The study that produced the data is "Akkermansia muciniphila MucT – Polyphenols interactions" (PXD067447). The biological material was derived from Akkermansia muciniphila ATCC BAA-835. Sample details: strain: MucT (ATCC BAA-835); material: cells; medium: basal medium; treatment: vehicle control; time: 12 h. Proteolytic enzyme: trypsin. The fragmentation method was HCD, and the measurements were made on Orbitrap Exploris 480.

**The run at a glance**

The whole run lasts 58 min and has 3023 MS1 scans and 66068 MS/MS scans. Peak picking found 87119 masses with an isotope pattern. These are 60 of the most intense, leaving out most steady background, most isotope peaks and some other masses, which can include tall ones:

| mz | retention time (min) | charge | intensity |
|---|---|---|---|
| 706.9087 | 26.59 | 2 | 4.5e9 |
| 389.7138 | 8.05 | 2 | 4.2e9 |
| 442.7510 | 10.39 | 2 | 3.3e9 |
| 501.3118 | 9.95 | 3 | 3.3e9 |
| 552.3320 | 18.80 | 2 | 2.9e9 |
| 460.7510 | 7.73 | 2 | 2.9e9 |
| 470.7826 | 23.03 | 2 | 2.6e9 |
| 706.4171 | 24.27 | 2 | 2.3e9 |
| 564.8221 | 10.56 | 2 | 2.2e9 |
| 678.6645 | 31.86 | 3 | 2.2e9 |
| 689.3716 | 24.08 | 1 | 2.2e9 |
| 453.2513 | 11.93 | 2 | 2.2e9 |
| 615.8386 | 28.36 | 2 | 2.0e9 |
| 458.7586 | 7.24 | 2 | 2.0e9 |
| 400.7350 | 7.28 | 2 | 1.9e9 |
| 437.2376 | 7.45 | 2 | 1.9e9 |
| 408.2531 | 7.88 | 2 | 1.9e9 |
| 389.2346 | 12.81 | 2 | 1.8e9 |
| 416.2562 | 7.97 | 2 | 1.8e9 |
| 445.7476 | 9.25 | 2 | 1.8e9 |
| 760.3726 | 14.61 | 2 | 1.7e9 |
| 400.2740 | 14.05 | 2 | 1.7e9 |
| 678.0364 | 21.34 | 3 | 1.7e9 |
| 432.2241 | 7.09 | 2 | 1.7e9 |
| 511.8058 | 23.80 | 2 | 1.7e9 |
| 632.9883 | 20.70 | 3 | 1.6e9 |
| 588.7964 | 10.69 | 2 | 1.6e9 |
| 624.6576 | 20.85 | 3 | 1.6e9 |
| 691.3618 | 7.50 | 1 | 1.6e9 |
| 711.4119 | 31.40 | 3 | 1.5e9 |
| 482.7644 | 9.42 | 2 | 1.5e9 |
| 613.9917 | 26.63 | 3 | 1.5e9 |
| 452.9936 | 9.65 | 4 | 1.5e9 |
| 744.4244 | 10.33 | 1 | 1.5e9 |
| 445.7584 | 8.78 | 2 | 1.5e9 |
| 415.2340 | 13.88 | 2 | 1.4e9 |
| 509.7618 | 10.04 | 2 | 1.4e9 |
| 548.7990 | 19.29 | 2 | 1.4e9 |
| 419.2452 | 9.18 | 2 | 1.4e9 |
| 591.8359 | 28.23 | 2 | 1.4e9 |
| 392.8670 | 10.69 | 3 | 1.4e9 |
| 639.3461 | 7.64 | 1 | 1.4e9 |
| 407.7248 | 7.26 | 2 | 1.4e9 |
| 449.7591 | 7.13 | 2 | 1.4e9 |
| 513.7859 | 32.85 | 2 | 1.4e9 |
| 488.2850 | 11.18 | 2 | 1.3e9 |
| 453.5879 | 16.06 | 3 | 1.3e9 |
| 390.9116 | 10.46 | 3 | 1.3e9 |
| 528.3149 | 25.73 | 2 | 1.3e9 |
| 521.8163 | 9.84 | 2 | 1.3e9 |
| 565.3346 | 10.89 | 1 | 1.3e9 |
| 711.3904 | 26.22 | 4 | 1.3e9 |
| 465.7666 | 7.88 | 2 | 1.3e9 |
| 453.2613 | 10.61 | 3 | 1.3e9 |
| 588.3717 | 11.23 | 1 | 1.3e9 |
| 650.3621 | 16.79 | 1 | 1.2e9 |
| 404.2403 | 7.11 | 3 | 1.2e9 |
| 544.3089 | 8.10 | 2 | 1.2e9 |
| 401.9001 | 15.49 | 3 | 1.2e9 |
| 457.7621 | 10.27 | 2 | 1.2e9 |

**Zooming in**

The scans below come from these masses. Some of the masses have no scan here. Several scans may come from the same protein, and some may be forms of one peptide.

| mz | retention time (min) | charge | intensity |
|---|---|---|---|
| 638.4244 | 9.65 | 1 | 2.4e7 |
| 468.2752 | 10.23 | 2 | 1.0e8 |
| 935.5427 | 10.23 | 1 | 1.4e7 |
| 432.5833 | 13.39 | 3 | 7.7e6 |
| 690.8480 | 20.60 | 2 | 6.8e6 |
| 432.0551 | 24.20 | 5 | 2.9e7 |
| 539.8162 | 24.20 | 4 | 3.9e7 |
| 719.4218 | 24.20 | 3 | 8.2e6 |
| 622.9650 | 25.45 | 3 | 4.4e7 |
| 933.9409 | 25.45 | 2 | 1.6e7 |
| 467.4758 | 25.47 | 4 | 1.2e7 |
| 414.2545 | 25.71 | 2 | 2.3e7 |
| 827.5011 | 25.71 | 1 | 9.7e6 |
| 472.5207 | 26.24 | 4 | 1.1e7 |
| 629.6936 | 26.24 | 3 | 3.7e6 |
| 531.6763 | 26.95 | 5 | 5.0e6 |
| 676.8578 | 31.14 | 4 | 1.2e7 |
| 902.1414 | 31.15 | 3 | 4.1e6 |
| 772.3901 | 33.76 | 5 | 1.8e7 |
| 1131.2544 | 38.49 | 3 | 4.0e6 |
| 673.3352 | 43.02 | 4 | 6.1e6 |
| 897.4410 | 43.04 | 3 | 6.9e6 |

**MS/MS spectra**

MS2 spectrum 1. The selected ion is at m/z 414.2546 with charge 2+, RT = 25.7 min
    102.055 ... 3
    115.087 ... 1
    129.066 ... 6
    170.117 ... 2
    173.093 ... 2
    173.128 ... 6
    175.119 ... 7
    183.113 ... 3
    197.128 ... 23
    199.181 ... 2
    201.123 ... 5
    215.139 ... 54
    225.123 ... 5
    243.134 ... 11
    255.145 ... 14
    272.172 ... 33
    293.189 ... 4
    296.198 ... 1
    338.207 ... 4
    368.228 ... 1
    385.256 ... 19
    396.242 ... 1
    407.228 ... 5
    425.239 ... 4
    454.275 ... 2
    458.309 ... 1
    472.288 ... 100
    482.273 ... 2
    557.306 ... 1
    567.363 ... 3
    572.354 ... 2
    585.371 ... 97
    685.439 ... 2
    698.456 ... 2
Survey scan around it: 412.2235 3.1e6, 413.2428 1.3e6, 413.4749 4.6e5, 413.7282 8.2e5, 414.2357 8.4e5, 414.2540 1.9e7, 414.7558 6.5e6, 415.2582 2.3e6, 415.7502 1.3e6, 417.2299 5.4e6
Assigned peaks: 175.119 (y1) | 272.172 (y2) | 385.256 (y3) | 472.288 (y4) | 585.371 (y5) | 293.189 (y5++) | 698.456 (y6) | 243.134 (b2) | 255.145 (y2-NH3) | 368.228 (y3-NH3) | 454.275 (y4-H2O) | 567.363 (y5-H2O) | 225.123 (b2-H2O) | 338.207 (b3-H2O) | 425.239 (b4-H2O) | 102.055 (a1) | 215.139 (a2) | 173.128 (int. LS-CO) | 183.113 (int. LS-H2O) | 201.123 (int. LS)
Suggested sequence: EILSIPR
How sure: 99%

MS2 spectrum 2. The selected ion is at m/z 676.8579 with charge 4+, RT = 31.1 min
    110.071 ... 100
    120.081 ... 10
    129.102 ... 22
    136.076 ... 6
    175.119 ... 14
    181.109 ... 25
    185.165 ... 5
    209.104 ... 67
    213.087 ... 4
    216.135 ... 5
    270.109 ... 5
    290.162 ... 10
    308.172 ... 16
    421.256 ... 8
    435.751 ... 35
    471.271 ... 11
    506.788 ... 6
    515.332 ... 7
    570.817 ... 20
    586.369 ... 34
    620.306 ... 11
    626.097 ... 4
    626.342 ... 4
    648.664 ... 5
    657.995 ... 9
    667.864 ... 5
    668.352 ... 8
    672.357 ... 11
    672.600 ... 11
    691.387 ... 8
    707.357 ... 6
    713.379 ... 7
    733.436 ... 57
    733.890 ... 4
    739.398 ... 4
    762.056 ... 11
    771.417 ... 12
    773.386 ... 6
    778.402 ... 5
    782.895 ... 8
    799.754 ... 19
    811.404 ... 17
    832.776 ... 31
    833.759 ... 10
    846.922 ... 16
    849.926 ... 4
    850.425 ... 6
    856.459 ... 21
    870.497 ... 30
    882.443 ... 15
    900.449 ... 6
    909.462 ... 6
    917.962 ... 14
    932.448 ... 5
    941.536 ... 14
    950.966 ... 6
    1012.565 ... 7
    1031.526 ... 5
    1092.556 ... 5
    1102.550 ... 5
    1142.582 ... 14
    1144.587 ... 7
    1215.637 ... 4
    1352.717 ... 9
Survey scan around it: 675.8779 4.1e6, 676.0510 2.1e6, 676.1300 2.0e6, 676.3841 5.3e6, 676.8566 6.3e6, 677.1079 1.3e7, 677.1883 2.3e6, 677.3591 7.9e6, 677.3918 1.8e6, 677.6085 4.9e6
Assigned peaks: 175.119 (y1) | 515.332 (y4) | 586.369 (y5) | 733.436 (y6) | 870.497 (y7) | 435.751 (y7++) | 941.536 (y8) | 471.271 (y8++) | 1012.565 (y9) | 506.788 (y9++) | 570.817 (y11++) | 1142.582 (y21++) | 762.056 (y21+++) | 799.754 (y22+++) | 832.776 (y23+++) | 856.459 (y24+++) | 209.104 (b2) | 308.172 (b3) | 421.256 (b4) | 620.306 (b11++) | 1352.717 (b12) | 782.895 (b14++) | 811.404 (b15++) | 846.922 (b16++) | 882.443 (b17++) | 917.962 (b18++) | 657.995 (b19+++) | 773.386 (b22+++) | 290.162 (b3-H2O) | 181.109 (a2) | 672.357 (p-H2O++++) | 672.600 (p-NH3++++) | 213.087 (int. PD) | 270.109 (int. PDG) | 110.071 (H immonium) | 120.081 (F immonium)
Suggested sequence: HAVITMVTRDDLPDGAAAHFAQVIR
How sure: 99%

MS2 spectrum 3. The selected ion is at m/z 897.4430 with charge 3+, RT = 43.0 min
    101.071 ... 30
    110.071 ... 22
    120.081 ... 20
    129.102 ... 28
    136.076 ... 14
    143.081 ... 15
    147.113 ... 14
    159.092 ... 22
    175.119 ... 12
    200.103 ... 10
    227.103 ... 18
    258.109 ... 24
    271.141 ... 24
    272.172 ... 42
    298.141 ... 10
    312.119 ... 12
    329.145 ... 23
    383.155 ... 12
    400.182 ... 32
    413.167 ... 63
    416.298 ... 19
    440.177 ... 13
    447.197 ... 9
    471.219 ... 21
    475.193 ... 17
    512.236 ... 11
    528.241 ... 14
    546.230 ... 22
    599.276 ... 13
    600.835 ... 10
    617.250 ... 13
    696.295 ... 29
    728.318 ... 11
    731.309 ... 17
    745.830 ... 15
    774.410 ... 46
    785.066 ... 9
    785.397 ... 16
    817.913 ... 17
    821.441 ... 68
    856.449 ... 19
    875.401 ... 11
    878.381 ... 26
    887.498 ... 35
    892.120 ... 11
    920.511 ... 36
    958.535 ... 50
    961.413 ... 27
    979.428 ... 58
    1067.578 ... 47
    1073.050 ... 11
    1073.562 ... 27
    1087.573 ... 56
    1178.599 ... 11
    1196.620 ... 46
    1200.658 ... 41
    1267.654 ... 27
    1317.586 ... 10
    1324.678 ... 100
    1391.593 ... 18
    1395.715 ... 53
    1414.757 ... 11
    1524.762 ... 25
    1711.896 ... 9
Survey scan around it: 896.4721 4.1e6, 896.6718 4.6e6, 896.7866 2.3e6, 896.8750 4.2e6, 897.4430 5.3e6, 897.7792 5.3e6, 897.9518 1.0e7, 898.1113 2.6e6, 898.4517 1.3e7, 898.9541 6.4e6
Assigned peaks: 147.113 (y1) | 416.298 (y3) | 774.410 (y6) | 887.498 (y7) | 958.535 (y8) | 1087.573 (y9) | 1200.658 (y10) | 600.835 (y10++) | 1414.757 (y12) | 1711.896 (y15) | 856.449 (y15++) | 1073.050 (y19++) | 785.066 (y21+++) | 475.193 (b4) | 546.230 (b5) | 731.309 (b7) | 878.381 (b8) | 979.428 (b9) | 1391.593 (b13) | 696.295 (b13++) | 745.830 (b14++) | 129.102 (y1-H2O) | 961.413 (b9-H2O) | 447.197 (a4) | 298.141 (int. PEA) | 413.167 (int. PEAD) | 512.236 (int. PEADV) | 110.071 (H immonium) | 120.081 (F immonium) | 136.076 (Y immonium) | 785.397 (y21+++ 13C)
Suggested sequence: SSYHAANFTPEADVLEAINEDLRK
How sure: 99%
Likely interfering peptide: AAQEAGAEFVGFEDLIK, 2+, precursor 897.95. Ions: 143.081 (b2) | 271.141 (b3) | 400.182 (b4) | 471.219 (b5) | 528.241 (b6) | 599.276 (b7) | 728.318 (b8) | 821.441 (y7) | 920.511 (y8) | 1067.578 (y9) | 1196.620 (y10) | 1267.654 (y11) | 1324.678 (y12) | 1395.715 (y13) | 1524.762 (y14)

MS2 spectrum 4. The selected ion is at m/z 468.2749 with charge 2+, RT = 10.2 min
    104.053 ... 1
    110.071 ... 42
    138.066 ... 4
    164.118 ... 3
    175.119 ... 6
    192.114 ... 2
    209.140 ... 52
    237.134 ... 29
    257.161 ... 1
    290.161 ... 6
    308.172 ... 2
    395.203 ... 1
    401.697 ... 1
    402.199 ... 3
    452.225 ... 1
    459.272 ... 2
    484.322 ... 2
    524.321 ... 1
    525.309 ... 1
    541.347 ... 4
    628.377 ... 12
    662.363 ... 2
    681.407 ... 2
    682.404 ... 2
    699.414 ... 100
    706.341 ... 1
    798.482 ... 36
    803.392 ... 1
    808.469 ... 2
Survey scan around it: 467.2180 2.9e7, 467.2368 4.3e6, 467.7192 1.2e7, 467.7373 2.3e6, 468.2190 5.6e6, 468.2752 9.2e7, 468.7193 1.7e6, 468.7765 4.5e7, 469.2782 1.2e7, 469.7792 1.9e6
Assigned peaks: 175.119 (y1) | 484.322 (y4) | 541.347 (y5) | 628.377 (y6) | 699.414 (y7) | 798.482 (y8) | 237.134 (b2) | 308.172 (b3) | 395.203 (b4) | 452.225 (b5) | 662.363 (b7) | 257.161 (y2-NH3) | 524.321 (y5-NH3) | 681.407 (y7-H2O) | 290.161 (b3-H2O) | 209.140 (a2) | 459.272 (p-H2O++) | 110.071 (H immonium)
Suggested sequence: HVASGPLVR
How sure: 99%

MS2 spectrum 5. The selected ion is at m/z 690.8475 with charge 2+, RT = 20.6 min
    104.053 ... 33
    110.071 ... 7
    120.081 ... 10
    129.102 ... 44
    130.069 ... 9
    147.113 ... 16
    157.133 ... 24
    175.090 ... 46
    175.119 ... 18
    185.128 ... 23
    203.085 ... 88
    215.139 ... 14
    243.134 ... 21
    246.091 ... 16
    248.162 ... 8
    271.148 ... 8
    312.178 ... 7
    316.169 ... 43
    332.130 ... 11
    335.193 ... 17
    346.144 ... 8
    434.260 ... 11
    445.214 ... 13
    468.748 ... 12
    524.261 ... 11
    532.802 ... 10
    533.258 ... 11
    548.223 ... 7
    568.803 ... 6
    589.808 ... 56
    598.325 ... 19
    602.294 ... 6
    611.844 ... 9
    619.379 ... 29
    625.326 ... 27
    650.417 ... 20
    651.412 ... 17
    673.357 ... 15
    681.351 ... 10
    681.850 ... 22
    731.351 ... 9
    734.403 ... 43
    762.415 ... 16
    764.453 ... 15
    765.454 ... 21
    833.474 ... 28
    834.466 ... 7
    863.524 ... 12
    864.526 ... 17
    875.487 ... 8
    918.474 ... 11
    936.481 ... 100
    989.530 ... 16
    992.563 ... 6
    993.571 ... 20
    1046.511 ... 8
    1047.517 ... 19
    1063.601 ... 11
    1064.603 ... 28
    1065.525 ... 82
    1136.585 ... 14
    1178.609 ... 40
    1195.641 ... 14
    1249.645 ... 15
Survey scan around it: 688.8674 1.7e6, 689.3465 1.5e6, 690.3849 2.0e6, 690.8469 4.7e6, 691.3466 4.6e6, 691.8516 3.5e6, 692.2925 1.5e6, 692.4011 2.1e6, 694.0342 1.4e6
Assigned peaks: 147.113 (y1) | 248.162 (y2) | 335.193 (y3) | 434.260 (y4) | 619.379 (y6) | 734.403 (y7) | 833.474 (y8) | 936.481 (y9) | 468.748 (y9++) | 1065.525 (y10) | 1178.609 (y11) | 589.808 (y11++) | 1249.645 (y12) | 625.326 (y12++) | 203.085 (b2) | 316.169 (b3) | 445.214 (b4) | 548.223 (b5) | 1046.511 (b10) | 129.102 (y1-H2O) | 918.474 (y9-H2O) | 1047.517 (y10-H2O) | 524.261 (y10-H2O++) | 175.090 (a2) | 157.133 (int. AL-CO) | 185.128 (int. AL) | 215.139 (int. LE-CO) | 243.134 (int. LE) | 332.130 (int. ECV) | 346.144 (int. LEC) | 104.053 (M immonium)
Suggested sequence: MALECVDGKVSTK
How sure: 99%

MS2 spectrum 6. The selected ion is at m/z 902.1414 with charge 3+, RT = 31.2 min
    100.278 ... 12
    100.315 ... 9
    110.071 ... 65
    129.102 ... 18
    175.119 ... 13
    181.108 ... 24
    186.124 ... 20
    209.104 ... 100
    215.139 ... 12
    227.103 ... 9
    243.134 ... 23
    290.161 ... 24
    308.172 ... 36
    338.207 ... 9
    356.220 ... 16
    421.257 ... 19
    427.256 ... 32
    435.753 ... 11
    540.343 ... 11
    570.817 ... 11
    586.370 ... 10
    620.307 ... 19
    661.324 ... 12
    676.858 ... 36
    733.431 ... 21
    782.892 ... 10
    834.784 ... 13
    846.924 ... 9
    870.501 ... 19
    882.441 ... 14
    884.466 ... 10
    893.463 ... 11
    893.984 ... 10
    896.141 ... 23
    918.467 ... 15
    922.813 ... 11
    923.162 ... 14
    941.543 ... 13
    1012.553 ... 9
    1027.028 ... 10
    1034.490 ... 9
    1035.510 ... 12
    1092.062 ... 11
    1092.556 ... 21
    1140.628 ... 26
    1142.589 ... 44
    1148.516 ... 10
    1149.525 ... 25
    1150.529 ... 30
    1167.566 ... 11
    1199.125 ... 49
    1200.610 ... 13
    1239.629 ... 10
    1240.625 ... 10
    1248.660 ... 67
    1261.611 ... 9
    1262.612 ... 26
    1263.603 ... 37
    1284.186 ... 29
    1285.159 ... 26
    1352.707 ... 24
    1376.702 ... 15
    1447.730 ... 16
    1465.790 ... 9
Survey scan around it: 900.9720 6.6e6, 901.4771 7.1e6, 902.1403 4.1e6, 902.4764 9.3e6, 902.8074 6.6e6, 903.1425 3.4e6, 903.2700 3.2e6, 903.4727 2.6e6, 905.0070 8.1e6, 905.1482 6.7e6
Same neutral mass as scan 2, at another charge and at about the same time. Recurring here: scan 2's y5, y6, y7, y7++, y8, y9, y11++ and y21++.
Assigned peaks: 175.119 (y1) | 586.370 (y5) | 733.431 (y6) | 870.501 (y7) | 435.753 (y7++) | 941.543 (y8) | 1012.553 (y9) | 1140.628 (y11) | 570.817 (y11++) | 1465.790 (y14) | 1092.062 (y20++) | 1142.589 (y21++) | 1199.125 (y22++) | 1248.660 (y23++) | 1284.186 (y24++) | 209.104 (b2) | 308.172 (b3) | 421.257 (b4) | 1239.629 (b11) | 620.307 (b11++) | 1352.707 (b12) | 676.858 (b12++) | 782.892 (b14++) | 846.924 (b16++) | 882.441 (b17++) | 290.161 (b3-H2O) | 1200.610 (b23-NH3++) | 181.108 (a2) | 896.141 (p-H2O+++) | 215.139 (int. IT) | 110.071 (H immonium) | 1092.556 (y20++ 13C) | 1240.625 (b11 13C)
Suggested sequence: HAVITMVTRDDLPDGAAAHFAQVIR
How sure: 99%
Likely interfering peptide: ELIAIIDDGTVSNNQAK, 2+, precursor 900.97. Ions: 243.134 (b2) | 356.220 (b3) | 427.256 (b4) | 540.343 (b5) | 661.324 (y6) | 918.467 (y9) | 1148.516 (y11) | 1261.611 (y12)

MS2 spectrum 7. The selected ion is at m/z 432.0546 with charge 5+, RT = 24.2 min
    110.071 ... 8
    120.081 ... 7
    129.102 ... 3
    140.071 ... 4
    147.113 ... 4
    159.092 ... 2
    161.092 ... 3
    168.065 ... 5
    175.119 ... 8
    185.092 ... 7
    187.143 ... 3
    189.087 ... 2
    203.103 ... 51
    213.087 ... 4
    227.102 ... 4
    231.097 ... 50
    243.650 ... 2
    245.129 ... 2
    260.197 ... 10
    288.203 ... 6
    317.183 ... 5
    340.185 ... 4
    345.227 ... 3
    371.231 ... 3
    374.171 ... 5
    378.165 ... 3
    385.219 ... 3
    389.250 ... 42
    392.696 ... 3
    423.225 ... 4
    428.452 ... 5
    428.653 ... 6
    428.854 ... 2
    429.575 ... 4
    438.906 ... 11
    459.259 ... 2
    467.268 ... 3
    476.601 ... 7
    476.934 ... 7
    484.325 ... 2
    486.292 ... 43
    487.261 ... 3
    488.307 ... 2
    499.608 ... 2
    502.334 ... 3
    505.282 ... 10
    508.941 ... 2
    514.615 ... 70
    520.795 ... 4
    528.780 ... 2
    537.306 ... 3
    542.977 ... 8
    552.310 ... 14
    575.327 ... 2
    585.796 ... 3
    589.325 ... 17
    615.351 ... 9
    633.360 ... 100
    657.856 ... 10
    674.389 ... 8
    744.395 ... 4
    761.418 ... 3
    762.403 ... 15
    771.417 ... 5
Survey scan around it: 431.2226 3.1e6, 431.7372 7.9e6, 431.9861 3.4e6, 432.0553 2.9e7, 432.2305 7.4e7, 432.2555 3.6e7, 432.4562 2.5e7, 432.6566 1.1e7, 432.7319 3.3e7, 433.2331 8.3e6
Assigned peaks: 175.119 (y1) | 288.203 (y2) | 389.250 (y3) | 502.334 (y4) | 385.219 (b3) | 520.795 (b9++) | 589.325 (b10++) | 657.856 (b11++) | 438.906 (b11+++) | 476.601 (b12+++) | 771.417 (b13++) | 514.615 (b13+++) | 552.310 (b14+++) | 484.325 (y4-H2O) | 428.452 (p-H2O^5) | 428.653 (p-NH3^5) | 110.071 (H immonium) | 428.854 (p-NH3^5 13C) | 476.934 (b12+++ 13C)
Suggested sequence: LRDVGLRTEHHLNLLTIR
How sure: 99%
Likely interfering peptide: TEFPELK, 2+, precursor 432.23. Ions: 147.113 (y1) | 231.097 (b2) | 260.197 (y2) | 378.165 (b3) | 486.292 (y4) | 633.360 (y5) | 762.403 (y6)

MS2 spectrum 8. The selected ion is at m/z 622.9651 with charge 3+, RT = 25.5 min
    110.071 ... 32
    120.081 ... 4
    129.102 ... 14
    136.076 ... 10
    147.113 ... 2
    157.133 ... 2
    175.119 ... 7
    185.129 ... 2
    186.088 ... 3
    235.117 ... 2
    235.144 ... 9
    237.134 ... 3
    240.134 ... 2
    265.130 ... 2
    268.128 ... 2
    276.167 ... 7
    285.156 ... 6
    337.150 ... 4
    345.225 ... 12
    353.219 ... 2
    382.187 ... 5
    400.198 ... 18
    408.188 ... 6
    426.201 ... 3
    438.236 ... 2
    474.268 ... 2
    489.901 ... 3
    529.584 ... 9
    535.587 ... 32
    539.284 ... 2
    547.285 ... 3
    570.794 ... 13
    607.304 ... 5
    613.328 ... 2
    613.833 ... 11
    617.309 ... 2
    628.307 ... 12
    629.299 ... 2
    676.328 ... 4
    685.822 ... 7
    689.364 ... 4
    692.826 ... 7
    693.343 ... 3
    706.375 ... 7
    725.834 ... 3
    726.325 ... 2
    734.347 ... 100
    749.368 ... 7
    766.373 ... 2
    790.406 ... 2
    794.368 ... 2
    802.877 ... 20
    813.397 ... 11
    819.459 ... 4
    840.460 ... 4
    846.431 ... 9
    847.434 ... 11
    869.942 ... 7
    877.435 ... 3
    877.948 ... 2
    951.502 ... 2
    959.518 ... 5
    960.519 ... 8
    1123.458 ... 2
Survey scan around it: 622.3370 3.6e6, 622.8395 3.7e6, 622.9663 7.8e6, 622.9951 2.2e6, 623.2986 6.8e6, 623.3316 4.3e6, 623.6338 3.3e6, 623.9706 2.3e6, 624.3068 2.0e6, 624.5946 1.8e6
Assigned peaks: 175.119 (y1) | 345.225 (y3) | 474.268 (y4) | 766.373 (y6) | 570.794 (y9++) | 628.307 (y10++) | 685.822 (y11++) | 734.347 (y12++) | 489.901 (y12+++) | 802.877 (y13++) | 535.587 (y13+++) | 400.198 (b3) | 725.834 (y12-NH3++) | 794.368 (y13-NH3++) | 382.187 (b3-H2O) | 235.144 (a2) | 235.117 (int. HP) | 237.134 (int. VH) | 110.071 (H immonium) | 120.081 (F immonium) | 136.076 (Y immonium)
Suggested sequence: YVHPDDFARYEEVAR
How sure: 99%

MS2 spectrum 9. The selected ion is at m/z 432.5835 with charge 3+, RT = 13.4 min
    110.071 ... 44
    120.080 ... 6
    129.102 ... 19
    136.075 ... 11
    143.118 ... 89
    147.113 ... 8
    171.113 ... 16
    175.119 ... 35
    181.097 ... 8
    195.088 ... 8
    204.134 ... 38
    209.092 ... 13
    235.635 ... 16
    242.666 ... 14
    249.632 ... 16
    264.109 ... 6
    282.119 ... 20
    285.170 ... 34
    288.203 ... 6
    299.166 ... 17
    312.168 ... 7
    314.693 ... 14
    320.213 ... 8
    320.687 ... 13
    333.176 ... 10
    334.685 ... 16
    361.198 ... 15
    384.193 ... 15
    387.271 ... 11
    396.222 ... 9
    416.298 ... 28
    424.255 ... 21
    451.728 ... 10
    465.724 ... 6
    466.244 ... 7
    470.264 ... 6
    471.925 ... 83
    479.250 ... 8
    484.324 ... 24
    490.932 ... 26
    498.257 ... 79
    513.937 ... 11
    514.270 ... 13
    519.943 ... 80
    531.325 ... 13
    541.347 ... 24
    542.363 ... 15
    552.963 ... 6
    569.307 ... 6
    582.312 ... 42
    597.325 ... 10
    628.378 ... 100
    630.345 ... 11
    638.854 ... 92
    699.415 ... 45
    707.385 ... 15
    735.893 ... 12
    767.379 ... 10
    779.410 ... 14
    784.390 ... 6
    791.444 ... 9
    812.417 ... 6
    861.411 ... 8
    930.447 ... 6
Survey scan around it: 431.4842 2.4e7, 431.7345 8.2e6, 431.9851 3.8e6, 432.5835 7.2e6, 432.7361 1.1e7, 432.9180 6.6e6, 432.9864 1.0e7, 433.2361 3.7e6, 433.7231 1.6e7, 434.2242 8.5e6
Against scan 4, the neutral mass is about 360.19 Da heavier. Shared peaks include that scan's y1, y4, y5, y6 and y7. Shifted by that mass: scan 4's b2 to 597.325 (b5 here), b5 to 812.417 (b8 here).
Assigned peaks: 175.119 (y1) | 387.271 (y3) | 484.324 (y4) | 242.666 (y4++) | 541.347 (y5) | 628.378 (y6) | 314.693 (y6++) | 699.415 (y7) | 361.198 (b3) | 498.257 (b4) | 249.632 (b4++) | 597.325 (b5) | 299.166 (b5++) | 334.685 (b6++) | 812.417 (b8) | 470.264 (a4) | 110.071 (H immonium) | 120.080 (F immonium)
Suggested sequence: GFRHVASGPLVR
How sure: 99%

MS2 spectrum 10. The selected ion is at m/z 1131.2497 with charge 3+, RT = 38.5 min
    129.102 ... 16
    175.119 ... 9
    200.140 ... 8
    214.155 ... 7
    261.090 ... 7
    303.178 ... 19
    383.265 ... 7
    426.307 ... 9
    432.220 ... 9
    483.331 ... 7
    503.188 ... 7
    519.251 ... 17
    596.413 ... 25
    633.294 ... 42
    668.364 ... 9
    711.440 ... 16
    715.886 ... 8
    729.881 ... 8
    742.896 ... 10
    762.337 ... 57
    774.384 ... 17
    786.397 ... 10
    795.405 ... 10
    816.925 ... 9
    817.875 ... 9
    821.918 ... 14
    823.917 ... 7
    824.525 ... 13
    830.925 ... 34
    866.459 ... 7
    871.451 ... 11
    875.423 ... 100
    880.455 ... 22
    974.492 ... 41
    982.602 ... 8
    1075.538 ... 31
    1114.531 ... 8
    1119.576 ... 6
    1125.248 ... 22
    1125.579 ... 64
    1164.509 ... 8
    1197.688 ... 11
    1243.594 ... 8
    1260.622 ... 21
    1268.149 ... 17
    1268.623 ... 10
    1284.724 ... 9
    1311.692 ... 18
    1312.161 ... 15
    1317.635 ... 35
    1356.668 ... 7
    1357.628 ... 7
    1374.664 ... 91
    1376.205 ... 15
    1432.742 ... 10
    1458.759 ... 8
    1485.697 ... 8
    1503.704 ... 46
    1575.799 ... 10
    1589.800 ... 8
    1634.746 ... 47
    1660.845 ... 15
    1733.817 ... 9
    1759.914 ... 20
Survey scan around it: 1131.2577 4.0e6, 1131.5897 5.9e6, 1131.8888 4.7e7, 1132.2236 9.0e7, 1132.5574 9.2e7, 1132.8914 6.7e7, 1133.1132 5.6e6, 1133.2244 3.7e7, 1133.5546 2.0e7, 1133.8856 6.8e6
Assigned peaks: 175.119 (y1) | 1268.149 (y22++) | 1311.692 (y23++) | 1376.205 (y24++) | 1432.742 (y25++) | 1575.799 (y28++) | 214.155 (a2) | 1125.248 (p-H2O+++) | 1125.579 (p-NH3+++)
Suggested sequence: QLASQLESPEFLRVSPMDENHSIVEIAVPR
How sure: 60%

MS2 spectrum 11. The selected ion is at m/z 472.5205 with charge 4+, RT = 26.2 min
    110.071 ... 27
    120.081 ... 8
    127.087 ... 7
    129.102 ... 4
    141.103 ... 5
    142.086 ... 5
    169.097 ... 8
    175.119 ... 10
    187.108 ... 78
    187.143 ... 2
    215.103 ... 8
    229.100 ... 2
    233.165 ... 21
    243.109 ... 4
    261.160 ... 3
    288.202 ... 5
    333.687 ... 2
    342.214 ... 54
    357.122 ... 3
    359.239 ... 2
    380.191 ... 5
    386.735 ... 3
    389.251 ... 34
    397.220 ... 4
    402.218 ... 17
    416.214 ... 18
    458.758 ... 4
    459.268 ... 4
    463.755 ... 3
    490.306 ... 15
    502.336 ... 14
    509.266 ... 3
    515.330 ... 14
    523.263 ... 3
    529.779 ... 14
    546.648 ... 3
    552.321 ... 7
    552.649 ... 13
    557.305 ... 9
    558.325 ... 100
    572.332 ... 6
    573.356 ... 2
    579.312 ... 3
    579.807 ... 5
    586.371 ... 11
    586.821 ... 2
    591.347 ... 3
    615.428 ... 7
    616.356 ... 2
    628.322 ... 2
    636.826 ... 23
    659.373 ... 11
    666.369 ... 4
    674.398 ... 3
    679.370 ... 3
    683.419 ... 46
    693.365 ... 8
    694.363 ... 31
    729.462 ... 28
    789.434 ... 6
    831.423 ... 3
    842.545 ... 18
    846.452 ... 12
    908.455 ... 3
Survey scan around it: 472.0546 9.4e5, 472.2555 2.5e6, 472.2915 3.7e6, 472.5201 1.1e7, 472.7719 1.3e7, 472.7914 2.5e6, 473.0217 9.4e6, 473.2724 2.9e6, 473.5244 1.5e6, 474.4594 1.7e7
Against scan 7, this peptide measures about 269.18 Da lighter. Shared peaks include that scan's y1, y2, y3 and y4. Moved by the same mass, divided by the ion's charge: scan 7's b11++ to 523.263 (b9++ here), b13++ to 636.826 (b11++ here).
Assigned peaks: 175.119 (y1) | 288.202 (y2) | 389.251 (y3) | 502.336 (y4) | 729.462 (y6) | 842.545 (y7) | 490.306 (y8++) | 558.325 (y14+++) | 591.347 (y15+++) | 215.103 (b2) | 908.455 (b8) | 523.263 (b9++) | 579.807 (b10++) | 636.826 (b11++) | 693.365 (b12++) | 187.108 (a2) | 110.071 (H immonium)
Suggested sequence: DVGLRTEHHLNLLTIR
How sure: 99%
Likely interfering peptide: FIPAGVAIR, 2+, precursor 472.29. Ions: 261.160 (b2) | 359.239 (y3) | 515.330 (y5) | 586.371 (y6) | 683.419 (y7)

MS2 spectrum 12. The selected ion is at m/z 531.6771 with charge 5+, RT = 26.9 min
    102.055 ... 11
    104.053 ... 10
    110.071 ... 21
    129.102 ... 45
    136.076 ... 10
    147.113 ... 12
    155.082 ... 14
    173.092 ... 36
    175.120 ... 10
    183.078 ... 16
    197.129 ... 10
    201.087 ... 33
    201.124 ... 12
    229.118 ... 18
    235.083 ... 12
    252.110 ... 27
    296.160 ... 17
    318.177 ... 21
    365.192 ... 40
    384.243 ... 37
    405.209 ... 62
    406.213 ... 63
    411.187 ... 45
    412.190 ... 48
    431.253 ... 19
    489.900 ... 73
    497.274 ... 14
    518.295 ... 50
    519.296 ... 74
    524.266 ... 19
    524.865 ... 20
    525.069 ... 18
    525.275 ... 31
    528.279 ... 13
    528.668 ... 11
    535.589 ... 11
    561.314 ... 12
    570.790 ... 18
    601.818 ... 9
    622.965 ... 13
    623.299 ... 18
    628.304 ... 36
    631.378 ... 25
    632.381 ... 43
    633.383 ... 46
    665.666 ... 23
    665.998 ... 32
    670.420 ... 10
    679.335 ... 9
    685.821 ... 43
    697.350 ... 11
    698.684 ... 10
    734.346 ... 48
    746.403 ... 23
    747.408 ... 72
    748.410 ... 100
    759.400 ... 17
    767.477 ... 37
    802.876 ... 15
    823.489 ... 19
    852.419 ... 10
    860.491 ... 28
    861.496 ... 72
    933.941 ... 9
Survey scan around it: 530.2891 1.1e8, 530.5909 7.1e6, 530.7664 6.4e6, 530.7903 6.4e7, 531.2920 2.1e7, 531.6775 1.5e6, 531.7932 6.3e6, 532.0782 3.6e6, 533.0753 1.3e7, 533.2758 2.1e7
Relative to scan 8, the neutral mass is about 787.48 Da heavier. Shared peaks include scan 8's y1, y9++, y10++, y11++, y12++, y12+++, y13++ and y13+++.
Assigned peaks: 175.120 (y1) | 570.790 (y9++) | 628.304 (y10++) | 685.821 (y11++) | 734.346 (y12++) | 489.900 (y12+++) | 802.876 (y13++) | 535.589 (y13+++) | 852.419 (y14++) | 933.941 (y15++) | 622.965 (y15+++) | 665.666 (y16+++) | 698.684 (y17+++) | 252.110 (b2) | 365.192 (b3) | 561.314 (b5) | 235.083 (b2-NH3) | 102.055 (E immonium) | 110.071 (H immonium) | 136.076 (Y immonium) | 623.299 (y15+++ 13C) | 665.998 (y16+++ 13C)
Suggested sequence: NHLPVVKYVHPDDFARYEEVAR
How sure: 99%
Likely interfering peptide: EALDLLSGNK, 2+, precursor 530.29. Ions: 147.113 (y1) | 201.087 (b2) | 318.177 (y3) | 405.209 (y4) | 518.295 (y5) | 631.378 (y6) | 746.403 (y7)

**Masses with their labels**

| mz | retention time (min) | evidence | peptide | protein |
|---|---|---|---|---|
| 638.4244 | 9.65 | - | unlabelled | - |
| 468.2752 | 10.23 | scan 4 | HVASGPLVR | lipA |
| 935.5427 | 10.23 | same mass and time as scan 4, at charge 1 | HVASGPLVR | lipA |
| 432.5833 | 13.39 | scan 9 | GFRHVASGPLVR | lipA |
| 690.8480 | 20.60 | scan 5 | MALECVDGKVSTK | lipA |
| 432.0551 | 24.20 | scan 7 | LRDVGLRTEHHLNLLTIR | TrkA-N domain protein (B2UQA5) |
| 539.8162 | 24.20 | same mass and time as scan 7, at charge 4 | LRDVGLRTEHHLNLLTIR | TrkA-N domain protein (B2UQA5) |
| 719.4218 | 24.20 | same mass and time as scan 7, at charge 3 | LRDVGLRTEHHLNLLTIR | TrkA-N domain protein (B2UQA5) |
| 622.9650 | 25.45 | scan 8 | YVHPDDFARYEEVAR | lipA |
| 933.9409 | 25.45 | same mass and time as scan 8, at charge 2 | YVHPDDFARYEEVAR | lipA |
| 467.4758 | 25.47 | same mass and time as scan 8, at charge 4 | YVHPDDFARYEEVAR | lipA |
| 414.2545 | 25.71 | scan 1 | EILSIPR | TrkA-N domain protein (B2UQA5) |
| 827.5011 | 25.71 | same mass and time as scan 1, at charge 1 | EILSIPR | TrkA-N domain protein (B2UQA5) |
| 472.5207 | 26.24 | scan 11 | DVGLRTEHHLNLLTIR | TrkA-N domain protein (B2UQA5) |
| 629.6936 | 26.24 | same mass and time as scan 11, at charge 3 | DVGLRTEHHLNLLTIR | TrkA-N domain protein (B2UQA5) |
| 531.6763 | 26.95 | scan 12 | NHLPVVKYVHPDDFARYEEVAR | lipA |
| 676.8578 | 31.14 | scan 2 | HAVITMVTRDDLPDGAAAHFAQVIR | lipA |
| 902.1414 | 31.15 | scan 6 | HAVITMVTRDDLPDGAAAHFAQVIR | lipA |
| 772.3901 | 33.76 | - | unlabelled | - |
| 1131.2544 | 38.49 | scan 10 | QLASQLESPEFLRVSPMDENHSIVEIAVPR (uncertain) | TrkA-N domain protein (B2UQA5), if the peptide is right |
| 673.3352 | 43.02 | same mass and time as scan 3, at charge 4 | SSYHAANFTPEADVLEAINEDLRK | lipA |
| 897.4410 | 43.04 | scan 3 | SSYHAANFTPEADVLEAINEDLRK | lipA |

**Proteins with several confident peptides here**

- Scans 1, 7 and 11: 3 peptides of TrkA-N domain protein (Amuc_0807, B2UQA5). These scans cover residues 161-178 and 190-196 of its 234 residues. Scan 10 may belong here too.
- Scans 2, 3, 4, 5, 6, 8, 9 and 12: 7 peptides of Lipoyl synthase (lipA, B2UR33). These scans cover residues 108-132, 197-209, 249-270 and 273-308 of its 312 residues.